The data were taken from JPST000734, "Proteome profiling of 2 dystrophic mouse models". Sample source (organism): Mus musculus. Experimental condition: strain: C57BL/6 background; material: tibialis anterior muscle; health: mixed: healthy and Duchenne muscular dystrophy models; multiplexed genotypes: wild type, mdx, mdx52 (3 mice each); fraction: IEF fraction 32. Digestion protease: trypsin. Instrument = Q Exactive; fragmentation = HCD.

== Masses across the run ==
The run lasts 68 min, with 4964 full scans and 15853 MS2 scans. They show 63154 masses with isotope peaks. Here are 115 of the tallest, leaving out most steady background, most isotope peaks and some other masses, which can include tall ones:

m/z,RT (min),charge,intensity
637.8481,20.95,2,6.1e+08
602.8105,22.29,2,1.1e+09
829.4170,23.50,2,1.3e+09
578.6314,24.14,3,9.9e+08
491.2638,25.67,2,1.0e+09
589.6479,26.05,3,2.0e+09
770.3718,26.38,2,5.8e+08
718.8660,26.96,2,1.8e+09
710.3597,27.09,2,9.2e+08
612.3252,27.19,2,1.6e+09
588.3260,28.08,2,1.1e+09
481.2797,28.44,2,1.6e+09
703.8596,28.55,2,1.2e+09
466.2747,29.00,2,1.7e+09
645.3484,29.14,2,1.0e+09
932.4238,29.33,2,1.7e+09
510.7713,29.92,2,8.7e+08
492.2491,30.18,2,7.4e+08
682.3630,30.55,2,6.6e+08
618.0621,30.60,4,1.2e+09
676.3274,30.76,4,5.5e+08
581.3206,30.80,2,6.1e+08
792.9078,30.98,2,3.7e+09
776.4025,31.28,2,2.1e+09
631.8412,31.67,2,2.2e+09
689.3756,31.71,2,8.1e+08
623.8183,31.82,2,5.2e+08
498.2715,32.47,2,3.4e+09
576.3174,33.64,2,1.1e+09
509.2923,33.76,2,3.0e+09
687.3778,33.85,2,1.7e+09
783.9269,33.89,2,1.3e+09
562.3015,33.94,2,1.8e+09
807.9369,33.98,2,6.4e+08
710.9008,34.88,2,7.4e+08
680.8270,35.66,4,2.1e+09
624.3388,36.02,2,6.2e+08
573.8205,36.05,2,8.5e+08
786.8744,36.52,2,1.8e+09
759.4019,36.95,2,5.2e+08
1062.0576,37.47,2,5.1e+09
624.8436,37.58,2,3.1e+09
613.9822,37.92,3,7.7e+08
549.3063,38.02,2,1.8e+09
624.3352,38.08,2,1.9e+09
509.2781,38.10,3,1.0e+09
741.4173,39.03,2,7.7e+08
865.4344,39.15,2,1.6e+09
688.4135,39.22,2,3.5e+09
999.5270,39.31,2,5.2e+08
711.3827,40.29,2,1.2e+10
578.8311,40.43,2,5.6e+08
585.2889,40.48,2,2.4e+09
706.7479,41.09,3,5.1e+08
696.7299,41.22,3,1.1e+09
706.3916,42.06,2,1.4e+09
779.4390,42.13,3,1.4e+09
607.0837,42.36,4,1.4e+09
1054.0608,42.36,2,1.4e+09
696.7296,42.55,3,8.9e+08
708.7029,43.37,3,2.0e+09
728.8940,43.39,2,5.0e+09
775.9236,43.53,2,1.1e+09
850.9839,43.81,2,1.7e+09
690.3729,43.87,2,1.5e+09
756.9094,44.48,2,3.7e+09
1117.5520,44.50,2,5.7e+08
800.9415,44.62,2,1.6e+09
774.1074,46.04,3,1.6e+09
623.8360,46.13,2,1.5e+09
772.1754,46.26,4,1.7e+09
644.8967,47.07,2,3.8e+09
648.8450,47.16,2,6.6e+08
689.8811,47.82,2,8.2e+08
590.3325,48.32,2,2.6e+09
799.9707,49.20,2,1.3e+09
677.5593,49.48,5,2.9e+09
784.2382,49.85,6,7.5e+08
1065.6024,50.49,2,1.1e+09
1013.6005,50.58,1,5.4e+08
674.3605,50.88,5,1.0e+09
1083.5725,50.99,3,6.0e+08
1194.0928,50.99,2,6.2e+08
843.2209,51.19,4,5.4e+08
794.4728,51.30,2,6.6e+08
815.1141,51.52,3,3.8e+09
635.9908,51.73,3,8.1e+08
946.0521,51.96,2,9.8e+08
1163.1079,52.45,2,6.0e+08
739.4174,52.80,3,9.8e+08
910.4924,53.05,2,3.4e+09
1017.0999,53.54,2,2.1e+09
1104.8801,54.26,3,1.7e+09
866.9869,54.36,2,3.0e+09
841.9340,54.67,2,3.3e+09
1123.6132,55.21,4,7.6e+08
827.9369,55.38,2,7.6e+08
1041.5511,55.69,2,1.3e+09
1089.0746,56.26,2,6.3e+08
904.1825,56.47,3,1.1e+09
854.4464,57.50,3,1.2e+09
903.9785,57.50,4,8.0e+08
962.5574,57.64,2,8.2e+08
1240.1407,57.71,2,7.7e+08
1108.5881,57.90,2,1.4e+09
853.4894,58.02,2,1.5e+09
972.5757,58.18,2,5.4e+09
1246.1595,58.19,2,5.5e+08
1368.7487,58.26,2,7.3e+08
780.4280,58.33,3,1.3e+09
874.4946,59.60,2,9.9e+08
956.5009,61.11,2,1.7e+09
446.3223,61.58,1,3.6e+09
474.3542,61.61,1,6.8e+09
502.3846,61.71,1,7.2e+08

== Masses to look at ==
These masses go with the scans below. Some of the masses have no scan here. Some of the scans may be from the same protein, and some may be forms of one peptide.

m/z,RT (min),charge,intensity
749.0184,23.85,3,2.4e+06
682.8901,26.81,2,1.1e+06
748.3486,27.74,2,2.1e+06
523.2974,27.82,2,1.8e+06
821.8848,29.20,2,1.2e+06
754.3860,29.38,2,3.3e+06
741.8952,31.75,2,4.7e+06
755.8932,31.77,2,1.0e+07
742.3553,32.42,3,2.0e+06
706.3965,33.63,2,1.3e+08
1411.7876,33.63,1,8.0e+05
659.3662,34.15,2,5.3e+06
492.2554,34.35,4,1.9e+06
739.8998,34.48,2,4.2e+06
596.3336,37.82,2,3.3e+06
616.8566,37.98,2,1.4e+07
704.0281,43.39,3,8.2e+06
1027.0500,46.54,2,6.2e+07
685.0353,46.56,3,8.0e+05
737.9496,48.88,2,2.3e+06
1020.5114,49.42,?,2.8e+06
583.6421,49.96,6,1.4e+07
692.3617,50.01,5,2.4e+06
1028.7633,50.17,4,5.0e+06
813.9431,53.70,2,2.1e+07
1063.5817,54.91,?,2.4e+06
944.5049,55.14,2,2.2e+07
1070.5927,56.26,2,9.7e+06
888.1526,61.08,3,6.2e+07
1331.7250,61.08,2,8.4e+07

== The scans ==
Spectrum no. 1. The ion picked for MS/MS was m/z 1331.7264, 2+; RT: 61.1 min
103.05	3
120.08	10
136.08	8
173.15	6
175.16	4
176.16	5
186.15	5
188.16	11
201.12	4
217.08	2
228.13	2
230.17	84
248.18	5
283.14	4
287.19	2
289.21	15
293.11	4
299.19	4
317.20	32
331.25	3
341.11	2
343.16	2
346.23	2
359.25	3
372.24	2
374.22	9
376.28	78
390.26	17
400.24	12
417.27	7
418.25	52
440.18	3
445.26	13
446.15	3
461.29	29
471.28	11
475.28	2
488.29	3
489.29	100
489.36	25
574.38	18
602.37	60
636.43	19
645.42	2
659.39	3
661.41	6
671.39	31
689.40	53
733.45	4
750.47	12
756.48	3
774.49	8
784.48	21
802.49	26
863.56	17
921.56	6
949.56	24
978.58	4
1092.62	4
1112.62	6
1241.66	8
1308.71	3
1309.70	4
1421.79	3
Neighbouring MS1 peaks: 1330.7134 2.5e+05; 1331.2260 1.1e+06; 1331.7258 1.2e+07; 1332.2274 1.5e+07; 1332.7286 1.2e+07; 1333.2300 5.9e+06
Fragment assignments: 376.28 [y1], 489.36 [y2], 636.43 [y3], 750.47 [y4], 863.56 [y5], 978.58 [y6], 1092.62 [y7], 1308.71 [y9], 1421.79 [y10], 317.20 [b1], 418.25 [b2], 489.29 [b3], 602.37 [b4], 689.40 [b5], 802.49 [b6], 949.56 [b7], 1112.62 [b8], 1241.66 [b9], 359.25 [y1-NH3], 733.45 [y4-NH3], 400.24 [b2-H2O], 471.28 [b3-H2O], 671.39 [b5-H2O], 784.48 [b6-H2O], 289.21 [a1], 390.26 [a2], 461.29 [a3], 574.38 [a4], 661.41 [a5], 774.49 [a6], 921.56 [a7], 201.12 [IS internal], 217.08 [SE internal], 228.13 [LN internal], 293.11 [YE internal], 343.16 [NDL internal], 440.18 [FYE internal], 446.15 [SEND internal], 488.29 [LNFI internal], 120.08 [immonium F], 136.08 [immonium Y], 230.17 [intact tag], 1309.70 [y9 13C]
Proposed peptide: (+229.16)-STAISLFYELSENDLNFIK(+229.16)
Posterior probability: 99%
Protein: Elongation factor 2 (Eef2, P58252)

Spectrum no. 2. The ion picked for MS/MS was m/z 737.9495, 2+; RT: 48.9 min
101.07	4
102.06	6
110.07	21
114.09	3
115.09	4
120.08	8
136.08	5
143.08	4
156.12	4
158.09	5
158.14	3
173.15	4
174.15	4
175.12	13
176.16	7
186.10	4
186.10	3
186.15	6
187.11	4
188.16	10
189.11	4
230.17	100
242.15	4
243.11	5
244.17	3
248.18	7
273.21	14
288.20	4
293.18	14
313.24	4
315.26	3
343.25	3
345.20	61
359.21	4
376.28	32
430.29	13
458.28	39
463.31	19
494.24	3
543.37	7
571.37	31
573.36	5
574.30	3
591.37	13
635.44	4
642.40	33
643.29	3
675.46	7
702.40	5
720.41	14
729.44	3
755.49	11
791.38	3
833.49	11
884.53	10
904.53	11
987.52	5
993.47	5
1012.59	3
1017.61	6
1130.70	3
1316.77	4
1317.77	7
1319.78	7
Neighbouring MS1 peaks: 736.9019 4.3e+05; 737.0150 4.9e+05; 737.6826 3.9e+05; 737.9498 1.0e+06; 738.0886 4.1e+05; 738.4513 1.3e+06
Fragment assignments: 376.28 [y1], 463.31 [y2], 591.37 [y3], 720.41 [y4], 833.49 [y5], 904.53 [y6], 1017.61 [y7], 1130.70 [y8], 345.20 [b1], 458.28 [b2], 571.37 [b3], 642.40 [b4], 755.49 [b5], 884.53 [b6], 1012.59 [b7], 573.36 [y3-H2O], 702.40 [y4-H2O], 430.29 [a2], 543.37 [a3], 101.07 [immonium Q], 102.06 [immonium E], 230.17 [intact tag]
Proposed peptide: (+229.16)-DLLALEQSK(+229.16)
Posterior probability: 99%
Protein: Pyruvate dehydrogenase phosphatase regulatory subunit, mitochondrial (Pdpr, Q7TSQ8)

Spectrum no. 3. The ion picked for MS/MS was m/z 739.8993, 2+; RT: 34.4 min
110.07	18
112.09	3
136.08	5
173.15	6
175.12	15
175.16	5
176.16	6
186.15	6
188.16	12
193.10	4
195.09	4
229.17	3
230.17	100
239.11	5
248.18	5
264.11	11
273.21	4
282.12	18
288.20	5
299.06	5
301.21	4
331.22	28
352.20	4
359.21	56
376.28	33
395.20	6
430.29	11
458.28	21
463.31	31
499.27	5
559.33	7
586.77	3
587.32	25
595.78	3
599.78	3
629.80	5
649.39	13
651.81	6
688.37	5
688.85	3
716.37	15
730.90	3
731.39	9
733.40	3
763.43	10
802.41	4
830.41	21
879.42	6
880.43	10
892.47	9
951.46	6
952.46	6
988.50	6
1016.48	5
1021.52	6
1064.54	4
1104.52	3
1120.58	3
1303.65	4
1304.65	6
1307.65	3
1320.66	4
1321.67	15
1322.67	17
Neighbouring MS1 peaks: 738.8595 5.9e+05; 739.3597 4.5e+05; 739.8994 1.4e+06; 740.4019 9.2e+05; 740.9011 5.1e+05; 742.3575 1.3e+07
Fragment assignments: 376.28 [y1], 463.31 [y2], 649.39 [y3], 763.43 [y4], 892.47 [y5], 1021.52 [y6], 1120.58 [y7], 359.21 [b1], 458.28 [b2], 587.32 [b3], 716.37 [b4], 830.41 [b5], 1016.48 [b6], 331.22 [a1], 430.29 [a2], 559.33 [a3], 688.37 [a4], 802.41 [a5], 988.50 [a6], 730.90 [prec-H2O^2+], 731.39 [prec-NH3^2+], 230.17 [intact tag]
Proposed peptide: (+229.16)-EVEENWSK(+229.16)
Posterior probability: 99%
Protein: E3 ubiquitin-protein ligase UBR4 (Ubr4, A2AN08)

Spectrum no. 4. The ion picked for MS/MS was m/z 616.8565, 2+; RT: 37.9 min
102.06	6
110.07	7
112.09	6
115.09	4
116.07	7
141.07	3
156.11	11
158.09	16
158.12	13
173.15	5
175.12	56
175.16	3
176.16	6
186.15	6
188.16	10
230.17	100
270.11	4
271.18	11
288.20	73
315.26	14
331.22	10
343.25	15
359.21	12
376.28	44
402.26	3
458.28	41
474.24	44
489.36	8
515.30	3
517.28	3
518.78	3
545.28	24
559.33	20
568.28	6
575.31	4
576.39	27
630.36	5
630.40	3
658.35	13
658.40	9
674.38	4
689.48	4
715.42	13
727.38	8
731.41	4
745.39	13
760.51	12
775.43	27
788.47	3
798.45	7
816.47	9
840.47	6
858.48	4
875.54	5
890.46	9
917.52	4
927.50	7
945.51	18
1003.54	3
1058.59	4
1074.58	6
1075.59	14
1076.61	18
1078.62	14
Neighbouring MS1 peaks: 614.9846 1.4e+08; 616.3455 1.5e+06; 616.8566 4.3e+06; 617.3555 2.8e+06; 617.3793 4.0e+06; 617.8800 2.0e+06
Fragment assignments: 175.12 [y1], 288.20 [y2], 575.31 [y5], 674.38 [y6], 775.43 [y7], 890.46 [y8], 343.25 [b1], 458.28 [b2], 559.33 [b3], 658.40 [b4], 715.42 [b5], 816.47 [b6], 945.51 [b7], 1058.59 [b8], 158.09 [y1-NH3], 271.18 [y2-NH3], 798.45 [b6-H2O], 927.50 [b7-H2O], 315.26 [a1], 630.40 [a4], 788.47 [a6], 917.52 [a7], 102.06 [immonium E], 112.09 [immonium R-NH3], 230.17 [intact tag]
Proposed peptide: (+229.16)-IDTVGTEIR
Posterior probability: 99%
Protein: Myocilin (Myoc, O70624)

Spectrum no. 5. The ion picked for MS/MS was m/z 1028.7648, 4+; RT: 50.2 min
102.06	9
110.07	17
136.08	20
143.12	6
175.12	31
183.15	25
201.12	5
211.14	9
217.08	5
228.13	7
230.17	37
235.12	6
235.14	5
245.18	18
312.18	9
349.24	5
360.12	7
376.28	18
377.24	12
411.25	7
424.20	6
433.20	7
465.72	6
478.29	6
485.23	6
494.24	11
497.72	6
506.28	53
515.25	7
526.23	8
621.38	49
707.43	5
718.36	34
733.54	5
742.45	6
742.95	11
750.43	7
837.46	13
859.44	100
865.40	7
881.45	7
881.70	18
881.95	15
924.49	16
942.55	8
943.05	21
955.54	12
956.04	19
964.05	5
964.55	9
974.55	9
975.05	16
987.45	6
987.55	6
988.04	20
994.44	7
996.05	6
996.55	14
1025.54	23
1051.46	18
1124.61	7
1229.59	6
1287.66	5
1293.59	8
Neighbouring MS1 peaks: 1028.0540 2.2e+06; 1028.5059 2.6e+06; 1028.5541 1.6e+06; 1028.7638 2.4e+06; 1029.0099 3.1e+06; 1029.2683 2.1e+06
Fragment assignments: 175.12 [y1], 312.18 [y2], 411.25 [y3], 621.38 [y5], 750.43 [y6], 837.46 [y7], 924.49 [y8], 1025.54 [y9], 1124.61 [y10], 1287.66 [y11], 377.24 [b1], 506.28 [b2], 718.36 [b4], 865.40 [b5], 994.44 [b6], 1051.46 [b7], 1293.59 [b9], 1229.59 [b9-CH4SO], 349.24 [a1], 478.29 [a2], 360.12 [PDM(+15.99) internal], 102.06 [immonium E], 110.07 [immonium H], 136.08 [immonium Y], 230.17 [intact tag]
Proposed peptide: (+229.16)-FEPDM(+15.99)EGLEPISTEK(+229.16)TEQASEYVTSSEPIVHR picked at isotope +2
Posterior probability: 98%
Protein: Cardiomyopathy-associated protein 5 (Cmya5, Q70KF4)

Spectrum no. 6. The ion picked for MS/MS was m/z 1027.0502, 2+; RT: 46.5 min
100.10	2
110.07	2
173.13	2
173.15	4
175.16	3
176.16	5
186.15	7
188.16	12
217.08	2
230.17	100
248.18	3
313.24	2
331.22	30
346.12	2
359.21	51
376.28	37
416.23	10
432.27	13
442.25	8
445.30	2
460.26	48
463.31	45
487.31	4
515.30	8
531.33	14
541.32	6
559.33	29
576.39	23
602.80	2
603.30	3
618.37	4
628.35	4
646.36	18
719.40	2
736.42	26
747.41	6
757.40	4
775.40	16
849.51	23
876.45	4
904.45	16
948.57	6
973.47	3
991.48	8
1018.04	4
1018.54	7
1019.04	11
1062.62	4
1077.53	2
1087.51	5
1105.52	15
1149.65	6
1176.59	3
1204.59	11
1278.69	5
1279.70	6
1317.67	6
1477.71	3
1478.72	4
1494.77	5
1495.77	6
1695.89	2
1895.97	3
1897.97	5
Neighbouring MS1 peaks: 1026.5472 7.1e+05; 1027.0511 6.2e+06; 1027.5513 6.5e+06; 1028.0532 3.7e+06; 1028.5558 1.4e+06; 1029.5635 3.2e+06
Fragment assignments: 376.28 [y1], 463.31 [y2], 576.39 [y3], 736.42 [y4], 849.51 [y5], 948.57 [y6], 1062.62 [y7], 1149.65 [y8], 1278.69 [y9], 1494.77 [y11], 359.21 [b1], 460.26 [b2], 559.33 [b3], 646.36 [b4], 775.40 [b5], 904.45 [b6], 991.48 [b7], 1105.52 [b8], 1204.59 [b9], 1317.67 [b10], 1477.71 [b11], 445.30 [y2-H2O], 719.40 [y4-NH3], 442.25 [b2-H2O], 541.32 [b3-H2O], 628.35 [b4-H2O], 757.40 [b5-H2O], 973.47 [b7-H2O], 1087.51 [b8-H2O], 331.22 [a1], 432.27 [a2], 531.33 [a3], 618.37 [a4], 747.41 [a5], 876.45 [a6], 1077.53 [a8], 1176.59 [a9], 1018.04 [prec-H2O^2+], 1018.54 [prec-NH3^2+], 217.08 [SE internal], 346.12 [SEE internal], 230.17 [intact tag], 1019.04 [prec-NH3^2+ 13C], 1279.70 [y9 13C], 1478.72 [b11 13C], 1495.77 [y11 13C]
Proposed peptide: (+229.16)-ETVSEESNVLC(+57.02)LSK(+229.16)
Posterior probability: 99%
Protein: Elongation factor 2 (Eef2, P58252)

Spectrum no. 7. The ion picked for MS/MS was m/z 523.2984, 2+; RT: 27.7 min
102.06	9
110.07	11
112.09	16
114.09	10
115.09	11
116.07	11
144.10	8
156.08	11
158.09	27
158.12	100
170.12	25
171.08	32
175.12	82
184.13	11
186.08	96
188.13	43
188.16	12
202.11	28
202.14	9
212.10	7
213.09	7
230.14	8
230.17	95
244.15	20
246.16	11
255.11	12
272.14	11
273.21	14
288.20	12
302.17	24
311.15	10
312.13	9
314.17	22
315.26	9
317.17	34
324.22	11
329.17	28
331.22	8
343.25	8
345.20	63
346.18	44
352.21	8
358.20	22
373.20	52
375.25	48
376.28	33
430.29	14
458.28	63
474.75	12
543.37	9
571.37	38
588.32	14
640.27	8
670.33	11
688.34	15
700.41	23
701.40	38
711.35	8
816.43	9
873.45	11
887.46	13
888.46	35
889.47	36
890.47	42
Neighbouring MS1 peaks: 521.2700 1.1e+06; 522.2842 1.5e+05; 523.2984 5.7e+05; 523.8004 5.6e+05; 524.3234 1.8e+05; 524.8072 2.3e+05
Fragment assignments: 175.12 [y1], 346.18 [y3], 588.32 [y5], 701.40 [y6], 345.20 [b1], 458.28 [b2], 571.37 [b3], 700.41 [b4], 158.09 [y1-NH3], 272.14 [y2-NH3], 430.29 [a2], 543.37 [a3], 102.06 [immonium E], 112.09 [immonium R-NH3], 230.17 [intact tag]
Proposed peptide: (+229.16)-DLIEGNR
Posterior probability: 98%
Protein: Thioredoxin reductase 3 (Txnrd3, Q99MD6)

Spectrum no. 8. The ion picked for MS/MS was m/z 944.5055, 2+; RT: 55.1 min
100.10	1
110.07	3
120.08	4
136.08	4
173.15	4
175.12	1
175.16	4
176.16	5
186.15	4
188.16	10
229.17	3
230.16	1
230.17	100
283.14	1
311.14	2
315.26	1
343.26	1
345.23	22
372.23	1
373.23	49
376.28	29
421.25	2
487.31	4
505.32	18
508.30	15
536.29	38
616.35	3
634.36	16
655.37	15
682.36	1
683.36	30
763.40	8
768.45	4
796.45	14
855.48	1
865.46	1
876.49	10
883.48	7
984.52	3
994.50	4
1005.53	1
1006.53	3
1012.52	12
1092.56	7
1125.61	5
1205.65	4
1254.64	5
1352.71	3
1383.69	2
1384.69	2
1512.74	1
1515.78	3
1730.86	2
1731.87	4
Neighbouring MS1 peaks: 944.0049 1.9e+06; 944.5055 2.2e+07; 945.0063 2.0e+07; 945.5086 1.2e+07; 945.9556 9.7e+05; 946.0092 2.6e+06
Fragment assignments: 376.28 [y1], 505.32 [y2], 634.36 [y3], 763.40 [y4], 876.49 [y5], 1005.53 [y6], 1092.56 [y7], 1205.65 [y8], 1352.71 [y9], 1515.78 [y10], 373.23 [b1], 536.29 [b2], 683.36 [b3], 796.45 [b4], 883.48 [b5], 1012.52 [b6], 1125.61 [b7], 1254.64 [b8], 1383.69 [b9], 1512.74 [b10], 487.31 [y2-H2O], 616.35 [y3-H2O], 865.46 [b5-H2O], 994.50 [b6-H2O], 345.23 [a1], 508.30 [a2], 655.37 [a3], 768.45 [a4], 855.48 [a5], 984.52 [a6], 283.14 [YF-CO internal], 311.14 [YF internal], 120.08 [immonium F], 136.08 [immonium Y], 230.17 [intact tag], 1384.69 [b9 13C]
Proposed peptide: (+229.16)-E(+14.02)YFLSEIEEEK(+229.16)
Posterior probability: 90%
Protein: Kelch-like protein 41 (Klhl41, A2AUC9)

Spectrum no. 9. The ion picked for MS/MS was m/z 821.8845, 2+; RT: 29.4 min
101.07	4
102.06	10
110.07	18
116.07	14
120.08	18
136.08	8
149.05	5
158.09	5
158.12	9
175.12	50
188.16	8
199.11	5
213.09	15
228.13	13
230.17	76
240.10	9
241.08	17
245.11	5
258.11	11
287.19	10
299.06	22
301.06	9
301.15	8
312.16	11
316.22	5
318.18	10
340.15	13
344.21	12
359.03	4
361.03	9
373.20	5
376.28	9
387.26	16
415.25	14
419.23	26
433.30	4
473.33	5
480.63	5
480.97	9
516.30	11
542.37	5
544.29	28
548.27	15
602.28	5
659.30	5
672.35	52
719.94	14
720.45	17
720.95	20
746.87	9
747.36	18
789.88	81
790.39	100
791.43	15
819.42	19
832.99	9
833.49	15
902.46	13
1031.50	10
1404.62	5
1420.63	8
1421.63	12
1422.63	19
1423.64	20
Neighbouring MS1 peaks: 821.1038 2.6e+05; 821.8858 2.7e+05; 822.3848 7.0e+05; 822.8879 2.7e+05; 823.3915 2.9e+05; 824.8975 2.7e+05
Fragment assignments: 175.12 [y1], 318.18 [y2], 419.23 [y3], 548.27 [y4], 287.19 [b1], 344.21 [b2], 415.25 [b3], 544.29 [b4], 672.35 [b5], 819.42 [b6], 158.09 [y1-NH3], 301.15 [y2-NH3], 659.30 [y5-H2O], 902.46 [b7-CH4SO], 1031.50 [b8-CH4SO], 316.22 [a2], 387.26 [a3], 516.30 [a4], 791.43 [a6], 789.88 [prec-CH4SO^2+], 240.10 [GAE-H2O internal], 258.11 [GAE internal], 101.07 [immonium Q], 102.06 [immonium E], 120.08 [immonium F], 230.17 [intact tag], 790.39 [prec-CH4SO^2+ 13C]
Proposed peptide: (+229.16)-GGAEQFM(+15.99)EETE(+14.02)R
Posterior probability: 90%
Protein: T-complex protein 1 subunit eta (Cct7, P80313)

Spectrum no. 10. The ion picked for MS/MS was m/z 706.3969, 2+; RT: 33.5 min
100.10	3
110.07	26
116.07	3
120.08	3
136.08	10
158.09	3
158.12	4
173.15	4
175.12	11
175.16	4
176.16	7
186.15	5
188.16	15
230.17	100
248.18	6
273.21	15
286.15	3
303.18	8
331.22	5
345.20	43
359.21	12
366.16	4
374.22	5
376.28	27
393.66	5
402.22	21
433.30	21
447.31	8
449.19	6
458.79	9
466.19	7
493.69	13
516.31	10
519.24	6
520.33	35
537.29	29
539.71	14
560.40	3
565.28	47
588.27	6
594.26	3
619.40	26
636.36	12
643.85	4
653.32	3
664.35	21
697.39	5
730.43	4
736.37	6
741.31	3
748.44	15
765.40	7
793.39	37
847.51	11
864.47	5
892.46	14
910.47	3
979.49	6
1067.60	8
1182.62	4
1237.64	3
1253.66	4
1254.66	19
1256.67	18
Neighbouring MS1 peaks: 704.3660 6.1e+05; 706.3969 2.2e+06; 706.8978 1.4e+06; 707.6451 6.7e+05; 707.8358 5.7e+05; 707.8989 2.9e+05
Fragment assignments: 376.28 [y1], 433.30 [y2], 520.33 [y3], 619.40 [y4], 748.44 [y5], 847.51 [y6], 1067.60 [y8], 345.20 [b1], 402.22 [b2], 565.28 [b3], 664.35 [b4], 793.39 [b5], 892.46 [b6], 979.49 [b7], 730.43 [y5-H2O], 374.22 [a2], 537.29 [a3], 636.36 [a4], 765.40 [a5], 864.47 [a6], 697.39 [prec-H2O^2+], 136.08 [immonium Y], 230.17 [intact tag]
Proposed peptide: (+229.16)-DGYVEVSGK(+229.16)
Posterior probability: 99%
Protein: Heat shock protein beta-8 (Hspb8, Q9JK92)

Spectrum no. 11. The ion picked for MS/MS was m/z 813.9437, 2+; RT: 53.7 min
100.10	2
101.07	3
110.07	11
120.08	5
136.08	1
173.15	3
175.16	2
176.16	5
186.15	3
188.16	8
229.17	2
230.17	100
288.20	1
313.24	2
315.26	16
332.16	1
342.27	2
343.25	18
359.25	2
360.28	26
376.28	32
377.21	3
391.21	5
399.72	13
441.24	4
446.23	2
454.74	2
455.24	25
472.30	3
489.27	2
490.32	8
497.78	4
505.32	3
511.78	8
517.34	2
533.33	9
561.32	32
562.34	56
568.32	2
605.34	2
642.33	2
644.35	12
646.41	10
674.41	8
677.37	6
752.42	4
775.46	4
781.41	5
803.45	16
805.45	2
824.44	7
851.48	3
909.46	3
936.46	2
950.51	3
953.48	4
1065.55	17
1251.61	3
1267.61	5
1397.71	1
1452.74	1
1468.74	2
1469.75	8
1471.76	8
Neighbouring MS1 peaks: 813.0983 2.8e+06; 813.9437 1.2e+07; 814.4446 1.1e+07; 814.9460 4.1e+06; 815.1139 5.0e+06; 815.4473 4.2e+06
Fragment assignments: 376.28 [y1], 505.32 [y2], 562.34 [y3], 677.37 [y4], 824.44 [y5], 953.48 [y6], 343.25 [b1], 561.32 [b2], 674.41 [b3], 803.45 [b4], 950.51 [b5], 1065.55 [b6], 1251.61 [b8], 359.25 [y1-NH3], 1267.61 [y8-NH3], 315.26 [a1], 533.33 [a2], 646.41 [a3], 775.46 [a4], 332.16 [W(+31.99)I internal], 120.08 [immonium F], 230.17 [intact tag]
Proposed peptide: (+229.16)-LW(+31.99)IEFDGEK(+229.16)
Posterior probability: 90%
Protein: E3 ubiquitin-protein ligase NEDD4 (Nedd4, P46935)

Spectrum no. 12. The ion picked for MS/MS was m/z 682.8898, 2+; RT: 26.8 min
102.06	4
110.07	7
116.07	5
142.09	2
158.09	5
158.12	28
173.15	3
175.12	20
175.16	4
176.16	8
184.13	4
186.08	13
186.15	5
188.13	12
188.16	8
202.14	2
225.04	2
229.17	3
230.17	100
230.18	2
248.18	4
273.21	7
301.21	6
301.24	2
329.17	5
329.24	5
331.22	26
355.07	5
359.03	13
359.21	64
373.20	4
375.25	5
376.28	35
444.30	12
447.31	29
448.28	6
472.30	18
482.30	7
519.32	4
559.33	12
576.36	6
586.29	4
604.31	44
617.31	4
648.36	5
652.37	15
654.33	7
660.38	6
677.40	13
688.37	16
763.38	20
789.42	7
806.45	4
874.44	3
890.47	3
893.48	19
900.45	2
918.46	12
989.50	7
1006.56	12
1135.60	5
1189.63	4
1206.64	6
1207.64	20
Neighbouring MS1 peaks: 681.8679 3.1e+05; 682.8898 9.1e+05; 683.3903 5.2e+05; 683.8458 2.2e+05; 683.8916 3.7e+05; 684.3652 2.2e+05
Fragment assignments: 376.28 [y1], 447.31 [y2], 576.36 [y3], 677.40 [y4], 806.45 [y5], 893.48 [y6], 1006.56 [y7], 359.21 [b1], 472.30 [b2], 559.33 [b3], 688.37 [b4], 789.42 [b5], 918.46 [b6], 989.50 [b7], 660.38 [y4-NH3], 900.45 [b6-H2O], 331.22 [a1], 444.30 [a2], 890.47 [a6], 102.06 [immonium E], 230.17 [intact tag]
Proposed peptide: (+229.16)-EISETEAK(+229.16)
Posterior probability: 99%
Protein: Transcription factor E3 (Tfe3, Q64092)

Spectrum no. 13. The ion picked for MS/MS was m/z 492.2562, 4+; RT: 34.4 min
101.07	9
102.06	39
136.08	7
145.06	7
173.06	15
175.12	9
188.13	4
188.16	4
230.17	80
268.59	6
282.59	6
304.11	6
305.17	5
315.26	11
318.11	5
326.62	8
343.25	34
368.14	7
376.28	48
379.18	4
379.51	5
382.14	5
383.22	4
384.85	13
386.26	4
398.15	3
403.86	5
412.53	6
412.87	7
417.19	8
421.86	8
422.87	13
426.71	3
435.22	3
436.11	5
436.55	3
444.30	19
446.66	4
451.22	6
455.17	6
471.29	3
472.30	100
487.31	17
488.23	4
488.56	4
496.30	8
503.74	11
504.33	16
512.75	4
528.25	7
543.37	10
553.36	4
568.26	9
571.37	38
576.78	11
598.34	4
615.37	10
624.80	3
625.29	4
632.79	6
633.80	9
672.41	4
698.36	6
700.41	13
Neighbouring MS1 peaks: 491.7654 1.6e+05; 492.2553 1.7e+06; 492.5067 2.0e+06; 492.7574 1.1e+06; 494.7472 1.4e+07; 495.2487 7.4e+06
Fragment assignments: 376.28 [y1], 504.33 [y2], 528.25 [y7^2+], 576.78 [y8^2+], 633.80 [y10^2+], 343.25 [b1], 472.30 [b2], 571.37 [b3], 700.41 [b4], 487.31 [y2-NH3], 615.37 [y3-NH3], 568.26 [y8-NH3^2+], 624.80 [y10-H2O^2+], 625.29 [y10-NH3^2+], 553.36 [b3-H2O], 315.26 [a1], 444.30 [a2], 543.37 [a3], 672.41 [a4], 101.07 [immonium Q], 102.06 [immonium E], 230.17 [intact tag]
Proposed peptide: (+229.16)-LEVEGGPGEQAQQK(+229.16) and a calcium ion in place of two protons (+37.947 Da), position not fixed by the fragments
Posterior probability: 90%
Protein: Transcription elongation factor A protein-like 5 (Tceal5, Q8CCT4)

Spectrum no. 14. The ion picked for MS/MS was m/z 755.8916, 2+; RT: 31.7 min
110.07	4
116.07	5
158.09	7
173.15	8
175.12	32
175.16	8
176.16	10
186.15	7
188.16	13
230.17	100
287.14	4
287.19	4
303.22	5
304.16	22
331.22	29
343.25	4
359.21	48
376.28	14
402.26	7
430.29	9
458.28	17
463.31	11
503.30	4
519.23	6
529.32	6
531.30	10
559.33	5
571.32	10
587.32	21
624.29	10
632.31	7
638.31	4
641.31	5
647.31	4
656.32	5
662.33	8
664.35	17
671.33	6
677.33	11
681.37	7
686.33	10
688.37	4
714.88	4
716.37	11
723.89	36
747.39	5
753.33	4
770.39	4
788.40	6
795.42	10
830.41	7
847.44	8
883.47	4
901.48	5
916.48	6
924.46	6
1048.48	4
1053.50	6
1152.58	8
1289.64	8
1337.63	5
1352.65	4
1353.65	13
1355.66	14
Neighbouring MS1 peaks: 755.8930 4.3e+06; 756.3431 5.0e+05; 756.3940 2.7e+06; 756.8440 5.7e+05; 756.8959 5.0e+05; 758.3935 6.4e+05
Compared with scan 3, this peptide measures about 31.98 Da heavier. Shared peaks include that scan's b1, b2, b3, b4, b5, y1 and y2. Shifted by that mass: that scan's b6 to 1048.48, y3 to 681.37, y4 to 795.42, y5 to 924.46, y6 to 1053.50.
Fragment assignments: 376.28 [y1], 463.31 [y2], 681.37 [y3], 795.42 [y4], 924.46 [y5], 1053.50 [y6], 1152.58 [y7], 359.21 [b1], 458.28 [b2], 587.32 [b3], 716.37 [b4], 830.41 [b5], 1048.48 [b6], 664.35 [y3-NH3], 331.22 [a1], 430.29 [a2], 559.33 [a3], 688.37 [a4], 747.39 [prec-NH3^2+], 230.17 [intact tag]
Proposed peptide: (+229.16)-EVEENW(+31.99)SK(+229.16)
Posterior probability: 90%
Protein: E3 ubiquitin-protein ligase UBR4 (Ubr4, A2AN08)

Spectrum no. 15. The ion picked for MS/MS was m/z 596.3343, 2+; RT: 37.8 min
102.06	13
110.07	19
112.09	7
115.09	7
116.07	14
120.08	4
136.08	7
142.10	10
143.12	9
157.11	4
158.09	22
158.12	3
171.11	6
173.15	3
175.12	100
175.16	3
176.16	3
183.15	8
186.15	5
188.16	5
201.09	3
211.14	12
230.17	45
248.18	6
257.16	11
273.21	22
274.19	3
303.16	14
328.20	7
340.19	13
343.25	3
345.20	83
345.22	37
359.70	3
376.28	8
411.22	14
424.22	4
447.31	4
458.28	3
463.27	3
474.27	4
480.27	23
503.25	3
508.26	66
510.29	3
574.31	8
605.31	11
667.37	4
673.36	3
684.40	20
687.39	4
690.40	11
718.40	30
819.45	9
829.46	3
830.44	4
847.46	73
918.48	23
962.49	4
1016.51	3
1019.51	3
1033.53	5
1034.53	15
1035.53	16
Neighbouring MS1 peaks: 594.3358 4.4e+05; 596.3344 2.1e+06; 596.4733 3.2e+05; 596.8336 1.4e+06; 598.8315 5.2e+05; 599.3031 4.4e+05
Fragment assignments: 175.12 [y1], 274.19 [y2], 345.22 [y3], 474.27 [y4], 684.40 [y6], 847.46 [y7], 345.20 [b1], 508.26 [b2], 605.31 [b3], 718.40 [b4], 918.48 [b6], 157.11 [y1-H2O], 158.09 [y1-NH3], 257.16 [y2-NH3], 328.20 [y3-NH3], 667.37 [y6-NH3], 829.46 [y7-H2O], 830.44 [y7-NH3], 480.27 [a2], 690.40 [a4], 143.12 [AV-CO internal], 171.11 [AV internal], 183.15 [PL-CO internal], 201.09 [EA internal], 211.14 [PL internal], 340.19 [PLE internal], 411.22 [PLEA internal], 503.25 [YPLE internal], 510.29 [PLEAV internal], 102.06 [immonium E], 112.09 [immonium R-NH3], 136.08 [immonium Y], 230.17 [intact tag]
Proposed peptide: (+229.16)-DYPLEAVR
Posterior probability: 99%
Protein: Pyruvate kinase PKM (Pkm, P52480)

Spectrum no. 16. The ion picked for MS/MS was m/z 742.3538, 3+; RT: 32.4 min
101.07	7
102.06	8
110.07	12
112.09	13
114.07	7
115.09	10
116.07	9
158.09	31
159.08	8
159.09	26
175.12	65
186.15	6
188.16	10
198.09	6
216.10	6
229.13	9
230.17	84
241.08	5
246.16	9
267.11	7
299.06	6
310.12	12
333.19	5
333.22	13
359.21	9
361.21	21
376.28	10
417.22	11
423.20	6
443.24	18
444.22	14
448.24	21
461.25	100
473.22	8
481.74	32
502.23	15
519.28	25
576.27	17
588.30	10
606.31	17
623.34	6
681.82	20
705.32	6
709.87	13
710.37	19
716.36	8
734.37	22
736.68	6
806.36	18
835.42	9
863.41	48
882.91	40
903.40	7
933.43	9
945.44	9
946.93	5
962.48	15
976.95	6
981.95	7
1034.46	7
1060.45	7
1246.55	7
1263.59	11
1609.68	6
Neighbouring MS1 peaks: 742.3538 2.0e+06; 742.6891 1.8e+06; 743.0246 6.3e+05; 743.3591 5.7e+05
Fragment assignments: 175.12 [y1], 246.16 [y2], 333.19 [y3], 461.25 [y4], 576.27 [y5], 705.32 [y6], 806.36 [y7], 481.74 [y8^2+], 681.82 [y11^2+], 361.21 [b1], 448.24 [b2], 519.28 [b3], 606.31 [b4], 734.37 [b5], 863.41 [b6], 962.48 [b7], 1263.59 [b9], 882.91 [b13^2+], 946.93 [b14^2+], 158.09 [y1-NH3], 229.13 [y2-NH3], 443.24 [y4-H2O], 444.22 [y4-NH3], 473.22 [y8-NH3^2+], 588.30 [b4-H2O], 716.36 [b5-H2O], 981.95 [b15-NH3^2+], 333.22 [a1], 835.42 [a6], 736.68 [prec-NH3^3+], 159.08 [SA internal], 198.09 [SQ-H2O internal], 216.10 [SQ internal], 502.23 [DRTE internal], 101.07 [immonium Q], 102.06 [immonium E], 112.09 [immonium R-NH3], 159.09 [immonium W], 230.17 [intact tag]
Proposed peptide: (+229.16)-MSASQEVWDRTEDQSAR
Posterior probability: 99%
Protein: Cardiomyopathy-associated protein 5 (Cmya5, Q70KF4)

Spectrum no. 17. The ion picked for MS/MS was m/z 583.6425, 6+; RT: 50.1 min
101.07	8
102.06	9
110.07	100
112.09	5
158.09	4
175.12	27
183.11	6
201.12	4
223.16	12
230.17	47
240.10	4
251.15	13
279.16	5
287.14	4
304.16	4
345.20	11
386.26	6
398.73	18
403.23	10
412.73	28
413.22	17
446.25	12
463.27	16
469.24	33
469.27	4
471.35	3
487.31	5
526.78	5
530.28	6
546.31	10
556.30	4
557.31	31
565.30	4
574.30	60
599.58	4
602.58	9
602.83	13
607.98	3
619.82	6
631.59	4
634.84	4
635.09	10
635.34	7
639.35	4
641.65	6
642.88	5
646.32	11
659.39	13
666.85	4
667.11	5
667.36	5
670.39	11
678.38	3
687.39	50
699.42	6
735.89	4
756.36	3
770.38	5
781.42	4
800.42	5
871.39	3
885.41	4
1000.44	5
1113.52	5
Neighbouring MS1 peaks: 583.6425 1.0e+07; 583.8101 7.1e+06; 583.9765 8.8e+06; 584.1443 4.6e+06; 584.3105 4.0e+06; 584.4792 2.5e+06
Fragment assignments: 175.12 [y1], 304.16 [y2], 403.23 [y3], 345.20 [b1], 446.25 [b2], 574.30 [b3], 687.39 [b4], 412.73 [b5^2+], 469.27 [b6^2+], 526.78 [b7^2+], 619.82 [b9^2+], 565.30 [b12^3+], 607.98 [b13^3+], 646.32 [b14^3+], 158.09 [y1-NH3], 287.14 [y2-NH3], 556.30 [b3-H2O], 667.36 [b10-H2O^2+], 546.31 [a3], 659.39 [a4], 223.16 [LH-CO internal], 251.15 [LH internal], 471.35 [LK(+229.16) internal], 487.31 [K(+229.16)E internal], 101.07 [immonium Q], 102.06 [immonium E], 110.07 [immonium H], 112.09 [immonium R-NH3], 230.17 [intact tag]
Proposed peptide: (+229.16)-DTQLHLDDALRWQDDLK(+229.16)EQLAMVER
Posterior probability: 75%
Not ruled out: another sequence or form (25%)

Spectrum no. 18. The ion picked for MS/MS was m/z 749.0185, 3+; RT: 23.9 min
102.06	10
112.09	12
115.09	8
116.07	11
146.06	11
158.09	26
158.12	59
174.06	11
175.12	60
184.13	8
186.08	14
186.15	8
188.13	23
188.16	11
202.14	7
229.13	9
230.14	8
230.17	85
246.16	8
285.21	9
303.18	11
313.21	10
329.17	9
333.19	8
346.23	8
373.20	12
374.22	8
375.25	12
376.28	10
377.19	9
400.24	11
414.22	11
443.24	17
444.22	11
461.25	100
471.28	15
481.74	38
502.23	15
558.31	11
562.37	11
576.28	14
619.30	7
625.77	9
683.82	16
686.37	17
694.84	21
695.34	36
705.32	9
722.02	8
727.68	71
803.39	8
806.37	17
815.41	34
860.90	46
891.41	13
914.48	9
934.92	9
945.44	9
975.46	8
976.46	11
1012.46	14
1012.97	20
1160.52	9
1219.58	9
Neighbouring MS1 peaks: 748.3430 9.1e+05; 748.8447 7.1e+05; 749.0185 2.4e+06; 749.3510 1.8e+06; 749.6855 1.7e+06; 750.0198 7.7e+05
Relative to scan 16, the neutral mass is about 19.99 Da heavier. The peaks in common include that scan's y1, y2, y3, y4, y5, y6, y7 and y8^2+.
Fragment assignments: 175.12 [y1], 246.16 [y2], 333.19 [y3], 461.25 [y4], 576.28 [y5], 705.32 [y6], 806.37 [y7], 481.74 [y8^2+], 683.82 [y11^2+], 891.41 [y15^2+], 934.92 [y16^2+], 158.09 [y1-NH3], 229.13 [y2-NH3], 443.24 [y4-H2O], 444.22 [y4-NH3], 945.44 [y8-NH3], 625.77 [y10-NH3^2+], 400.24 [b2-CH4SO], 471.28 [b3-CH4SO], 558.31 [b4-CH4SO], 686.37 [b5-CH4SO], 815.41 [b6-CH4SO], 914.48 [b7-CH4SO], 1219.58 [b9-CH4SO], 727.68 [prec-CH4SO^3+], 502.23 [DRTE internal], 102.06 [immonium E], 112.09 [immonium R-NH3], 230.17 [intact tag]
Proposed peptide: (+229.16)-M(+15.99)SASQEVW(+3.99)DRTEDQSAR
Posterior probability: 85%
Not ruled out: another sequence or form (15%)
Protein: Cardiomyopathy-associated protein 5 (Cmya5, Q70KF4)

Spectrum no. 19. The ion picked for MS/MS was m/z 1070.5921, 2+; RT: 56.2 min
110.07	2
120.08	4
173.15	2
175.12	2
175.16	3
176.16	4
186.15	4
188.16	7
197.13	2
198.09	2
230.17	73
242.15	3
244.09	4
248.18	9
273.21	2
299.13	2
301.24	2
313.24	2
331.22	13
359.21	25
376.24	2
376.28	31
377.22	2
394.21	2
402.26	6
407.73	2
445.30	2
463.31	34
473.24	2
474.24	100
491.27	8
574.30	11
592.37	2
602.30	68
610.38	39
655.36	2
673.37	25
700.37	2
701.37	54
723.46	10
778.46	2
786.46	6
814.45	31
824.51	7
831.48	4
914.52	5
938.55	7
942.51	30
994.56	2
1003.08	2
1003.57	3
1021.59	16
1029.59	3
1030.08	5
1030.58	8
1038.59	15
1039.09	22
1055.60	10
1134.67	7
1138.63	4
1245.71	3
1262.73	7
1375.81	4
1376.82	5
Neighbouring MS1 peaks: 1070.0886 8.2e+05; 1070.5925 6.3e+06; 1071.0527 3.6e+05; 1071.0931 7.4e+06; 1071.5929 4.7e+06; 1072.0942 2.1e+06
Fragment assignments: 376.28 [y1], 463.31 [y2], 610.38 [y3], 723.46 [y4], 824.51 [y5], 938.55 [y6], 359.21 [b1], 474.24 [b2], 602.30 [b3], 701.37 [b4], 814.45 [b5], 942.51 [b6], 1055.60 [b7], 445.30 [y2-H2O], 592.37 [y3-H2O], 1021.59 [y7-CH4SO], 1134.67 [y8-CH4SO], 1262.73 [y9-CH4SO], 655.36 [y9-NH3^2+], 1375.81 [y10-CH4SO], 1138.63 [b8-CH4SO], 331.22 [a1], 574.30 [a3], 673.37 [a4], 786.46 [a5], 914.52 [a6], 1038.59 [prec-CH4SO^2+], 242.15 [IQ internal], 244.09 [DQ internal], 120.08 [immonium F], 230.17 [intact tag], 1039.09 [prec-CH4SO^2+ 13C], 1376.82 [y10-CH4SO 13C]
Proposed peptide: (+229.16)-EDQVIQLM(+15.99)NTIFSK(+229.16)
Posterior probability: 99%
Protein: Dolichyl-diphosphooligosaccharide--protein glycosyltransferase subunit 2 (Rpn2, Q9DBG6)

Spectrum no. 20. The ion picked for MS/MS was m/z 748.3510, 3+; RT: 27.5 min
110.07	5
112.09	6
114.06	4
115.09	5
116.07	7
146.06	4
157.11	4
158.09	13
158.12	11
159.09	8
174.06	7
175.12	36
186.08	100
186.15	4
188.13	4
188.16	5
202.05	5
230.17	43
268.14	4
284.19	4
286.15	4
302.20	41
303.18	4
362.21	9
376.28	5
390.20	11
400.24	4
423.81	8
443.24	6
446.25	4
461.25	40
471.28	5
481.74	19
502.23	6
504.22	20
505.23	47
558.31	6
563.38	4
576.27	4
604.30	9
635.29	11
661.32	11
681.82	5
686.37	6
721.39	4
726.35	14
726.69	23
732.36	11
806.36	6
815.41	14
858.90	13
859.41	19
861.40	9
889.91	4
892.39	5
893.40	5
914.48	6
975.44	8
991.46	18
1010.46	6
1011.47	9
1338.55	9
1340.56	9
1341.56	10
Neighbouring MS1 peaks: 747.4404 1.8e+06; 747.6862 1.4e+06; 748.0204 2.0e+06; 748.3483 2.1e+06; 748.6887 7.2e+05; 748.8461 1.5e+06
Fragment assignments: 175.12 [y1], 461.25 [y4], 576.27 [y5], 806.36 [y7], 481.74 [y8^2+], 681.82 [y11^2+], 157.11 [y1-H2O], 158.09 [y1-NH3], 443.24 [y4-H2O], 400.24 [b2-CH4SO], 471.28 [b3-CH4SO], 558.31 [b4-CH4SO], 604.30 [b4-H2O], 686.37 [b5-CH4SO], 732.36 [b5-H2O], 815.41 [b6-CH4SO], 861.40 [b6-H2O], 914.48 [b7-CH4SO], 726.35 [prec-CH4SO^3+], 502.23 [DRTE internal], 112.09 [immonium R-NH3], 159.09 [immonium W], 230.17 [intact tag], 726.69 [prec-CH4SO^3+ 13C]
Proposed peptide: (+229.16)-M(+15.99)SASQEVWDRTEDQSAR picked at isotope +2
Posterior probability: 75%
Not ruled out: another sequence or form (25%)
Protein: Cardiomyopathy-associated protein 5 (Cmya5, Q70KF4), if the peptide is right

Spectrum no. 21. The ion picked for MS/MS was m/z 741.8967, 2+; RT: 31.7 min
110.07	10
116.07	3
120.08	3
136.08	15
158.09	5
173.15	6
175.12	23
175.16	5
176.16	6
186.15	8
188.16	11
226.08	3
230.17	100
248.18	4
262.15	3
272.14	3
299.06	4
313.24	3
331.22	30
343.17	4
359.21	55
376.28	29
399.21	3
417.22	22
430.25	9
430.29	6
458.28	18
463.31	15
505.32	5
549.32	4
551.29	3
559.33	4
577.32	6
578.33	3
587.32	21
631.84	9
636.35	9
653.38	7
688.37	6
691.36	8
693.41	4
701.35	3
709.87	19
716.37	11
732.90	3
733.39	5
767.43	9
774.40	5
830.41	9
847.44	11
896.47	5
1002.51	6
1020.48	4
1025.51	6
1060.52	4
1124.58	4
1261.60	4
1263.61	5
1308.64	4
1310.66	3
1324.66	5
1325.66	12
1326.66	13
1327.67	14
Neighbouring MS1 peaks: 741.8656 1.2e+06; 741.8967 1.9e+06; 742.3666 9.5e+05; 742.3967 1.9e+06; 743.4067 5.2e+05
Relative to scan 3, the neutral mass is about 3.99 Da heavier. The peaks in common include that scan's b1, b2, b3, b4, b5, y1 and y2. Moved by the same mass: that scan's b6 to 1020.48, y3 to 653.38, y4 to 767.43, y5 to 896.47, y6 to 1025.51.
Fragment assignments: 376.28 [y1], 463.31 [y2], 653.38 [y3], 767.43 [y4], 896.47 [y5], 1025.51 [y6], 1124.58 [y7], 359.21 [b1], 458.28 [b2], 587.32 [b3], 716.37 [b4], 830.41 [b5], 1020.48 [b6], 636.35 [y3-NH3], 331.22 [a1], 430.29 [a2], 559.33 [a3], 688.37 [a4], 732.90 [prec-H2O^2+], 733.39 [prec-NH3^2+], 230.17 [intact tag]
Proposed peptide: (+229.16)-EVEENW(+3.99)SK(+229.16)
Posterior probability: 90%
Protein: E3 ubiquitin-protein ligase UBR4 (Ubr4, A2AN08)

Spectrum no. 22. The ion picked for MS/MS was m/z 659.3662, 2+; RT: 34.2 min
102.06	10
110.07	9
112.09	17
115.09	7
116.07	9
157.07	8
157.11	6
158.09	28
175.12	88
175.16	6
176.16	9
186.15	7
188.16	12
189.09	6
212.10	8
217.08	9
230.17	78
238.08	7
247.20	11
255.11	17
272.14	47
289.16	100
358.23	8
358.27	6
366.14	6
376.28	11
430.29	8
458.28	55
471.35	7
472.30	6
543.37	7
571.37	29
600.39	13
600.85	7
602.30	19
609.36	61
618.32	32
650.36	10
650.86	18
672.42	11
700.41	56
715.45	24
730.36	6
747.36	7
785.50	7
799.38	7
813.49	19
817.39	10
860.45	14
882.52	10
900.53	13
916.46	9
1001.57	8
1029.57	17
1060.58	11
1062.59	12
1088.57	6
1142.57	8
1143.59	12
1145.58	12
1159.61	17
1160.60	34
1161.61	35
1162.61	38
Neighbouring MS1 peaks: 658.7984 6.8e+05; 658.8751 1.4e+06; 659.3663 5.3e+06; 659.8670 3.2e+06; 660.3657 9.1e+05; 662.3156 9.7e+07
Fragment assignments: 175.12 [y1], 289.16 [y2], 618.32 [y5], 747.36 [y6], 860.45 [y7], 458.28 [b1], 571.37 [b2], 700.41 [b3], 813.49 [b4], 900.53 [b5], 1029.57 [b6], 157.11 [y1-H2O], 158.09 [y1-NH3], 272.14 [y2-NH3], 882.52 [b5-H2O], 430.29 [a1], 543.37 [a2], 672.42 [a3], 785.50 [a4], 1001.57 [a6], 650.36 [prec-H2O^2+], 650.86 [prec-NH3^2+], 189.09 [SE-CO internal], 217.08 [SE internal], 102.06 [immonium E], 112.09 [immonium R-NH3], 230.17 [intact tag]
Proposed peptide: (+229.16)-K(+100.02)LELSENR
Posterior probability: 90%
Protein: Acidic leucine-rich nuclear phosphoprotein 32 family member A (Anp32a, O35381) (or a close relative)

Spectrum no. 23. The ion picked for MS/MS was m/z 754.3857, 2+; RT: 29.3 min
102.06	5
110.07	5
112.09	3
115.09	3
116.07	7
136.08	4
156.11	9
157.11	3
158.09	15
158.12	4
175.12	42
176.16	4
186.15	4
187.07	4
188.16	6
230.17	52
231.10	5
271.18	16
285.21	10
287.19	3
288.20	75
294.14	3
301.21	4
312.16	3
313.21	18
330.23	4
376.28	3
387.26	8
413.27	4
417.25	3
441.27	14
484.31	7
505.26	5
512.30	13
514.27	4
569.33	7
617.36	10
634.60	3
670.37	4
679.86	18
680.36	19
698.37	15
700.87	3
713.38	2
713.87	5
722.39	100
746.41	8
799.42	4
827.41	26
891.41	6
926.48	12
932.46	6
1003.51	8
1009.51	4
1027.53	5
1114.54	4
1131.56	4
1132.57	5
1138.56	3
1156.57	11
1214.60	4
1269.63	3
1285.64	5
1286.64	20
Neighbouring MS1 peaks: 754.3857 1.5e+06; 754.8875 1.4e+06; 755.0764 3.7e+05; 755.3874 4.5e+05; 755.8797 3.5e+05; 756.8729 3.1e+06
Fragment assignments: 175.12 [y1], 288.20 [y2], 417.25 [y3], 617.36 [y5], 746.41 [y6], 932.46 [y8], 1003.51 [y9], 1131.56 [y10], 505.26 [b2], 891.41 [b6], 157.11 [y1-H2O], 158.09 [y1-NH3], 271.18 [y2-NH3], 1114.54 [y10-NH3], 441.27 [b2-CH4SO], 512.30 [b3-CH4SO], 569.33 [b4-CH4SO], 698.37 [b5-CH4SO], 827.41 [b6-CH4SO], 926.48 [b7-CH4SO], 1027.53 [b8-CH4SO], 1156.57 [b9-CH4SO], 722.39 [prec-CH4SO^2+], 102.06 [immonium E], 112.09 [immonium R-NH3], 230.17 [intact tag], 1132.57 [y10 13C]
Proposed peptide: (+229.16)-M(+15.99)QAGEEVTELR
Posterior probability: 99%
Protein: RNA-binding protein 26 (Rbm26, Q6NZN0)

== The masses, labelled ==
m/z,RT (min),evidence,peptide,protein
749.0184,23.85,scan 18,(+229.16)-M(+15.99)SASQEVW(+3.99)DRTEDQSAR,Cmya5
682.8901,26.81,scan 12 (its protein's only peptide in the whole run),(+229.16)-EISETEAK(+229.16),Tfe3 (rests on one peptide)
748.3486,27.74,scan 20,(+229.16)-M(+15.99)SASQEVWDRTEDQSAR picked at isotope +2 (uncertain),"Cmya5, if the peptide is right"
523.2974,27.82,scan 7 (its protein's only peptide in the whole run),(+229.16)-DLIEGNR,Txnrd3 (rests on one peptide)
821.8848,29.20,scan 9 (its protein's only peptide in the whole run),(+229.16)-GGAEQFM(+15.99)EETE(+14.02)R,Cct7 (rests on one peptide)
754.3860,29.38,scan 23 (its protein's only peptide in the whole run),(+229.16)-M(+15.99)QAGEEVTELR,Rbm26 (rests on one peptide)
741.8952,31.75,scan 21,(+229.16)-EVEENW(+3.99)SK(+229.16),Ubr4
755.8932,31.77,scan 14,(+229.16)-EVEENW(+31.99)SK(+229.16),Ubr4
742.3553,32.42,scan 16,(+229.16)-MSASQEVWDRTEDQSAR,Cmya5
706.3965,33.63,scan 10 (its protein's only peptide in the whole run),(+229.16)-DGYVEVSGK(+229.16),Hspb8 (rests on one peptide)
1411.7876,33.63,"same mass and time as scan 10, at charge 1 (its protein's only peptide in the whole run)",(+229.16)-DGYVEVSGK(+229.16),Hspb8 (rests on one peptide)
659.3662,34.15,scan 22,(+229.16)-K(+100.02)LELSENR,Anp32a (or a close relative)
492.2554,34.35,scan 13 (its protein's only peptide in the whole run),(+229.16)-LEVEGGPGEQAQQK(+229.16) with a calcium ion in place of two protons (+37.947 Da) (unlocalised),Tceal5 (rests on one peptide)
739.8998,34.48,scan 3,(+229.16)-EVEENWSK(+229.16),Ubr4
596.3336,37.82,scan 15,(+229.16)-DYPLEAVR,Pkm
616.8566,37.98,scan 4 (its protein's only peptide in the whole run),(+229.16)-IDTVGTEIR,Myoc (rests on one peptide)
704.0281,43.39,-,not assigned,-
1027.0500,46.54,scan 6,(+229.16)-ETVSEESNVLC(+57.02)LSK(+229.16),Eef2
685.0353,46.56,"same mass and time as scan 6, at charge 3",(+229.16)-ETVSEESNVLC(+57.02)LSK(+229.16),Eef2
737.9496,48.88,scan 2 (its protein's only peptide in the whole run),(+229.16)-DLLALEQSK(+229.16),Pdpr (rests on one peptide)
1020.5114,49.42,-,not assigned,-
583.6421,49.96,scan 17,(+229.16)-DTQLHLDDALRWQDDLK(+229.16)EQLAMVER (uncertain),-
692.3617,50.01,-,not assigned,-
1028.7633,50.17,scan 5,(+229.16)-FEPDM(+15.99)EGLEPISTEK(+229.16)TEQASEYVTSSEPIVHR picked at isotope +2,Cmya5
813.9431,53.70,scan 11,(+229.16)-LW(+31.99)IEFDGEK(+229.16),Nedd4
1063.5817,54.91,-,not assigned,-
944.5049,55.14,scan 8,(+229.16)-E(+14.02)YFLSEIEEEK(+229.16),Klhl41
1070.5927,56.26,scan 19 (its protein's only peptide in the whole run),(+229.16)-EDQVIQLM(+15.99)NTIFSK(+229.16),Rpn2 (rests on one peptide)
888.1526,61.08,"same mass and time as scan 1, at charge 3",(+229.16)-STAISLFYELSENDLNFIK(+229.16),Eef2
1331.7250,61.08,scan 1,(+229.16)-STAISLFYELSENDLNFIK(+229.16),Eef2

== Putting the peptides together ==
- Scans 1 and 6: 2 peptides of Elongation factor 2 (Eef2, P58252). These scans cover residues 72-90 and 581-594 of its 858 residues.
- Scans 5, 16 and 18: 2 peptides of Cardiomyopathy-associated protein 5 (Cmya5, Q70KF4). These scans cover residues 451-482 and 3147-3163 of its 3739 residues. Scan 20 may belong here too.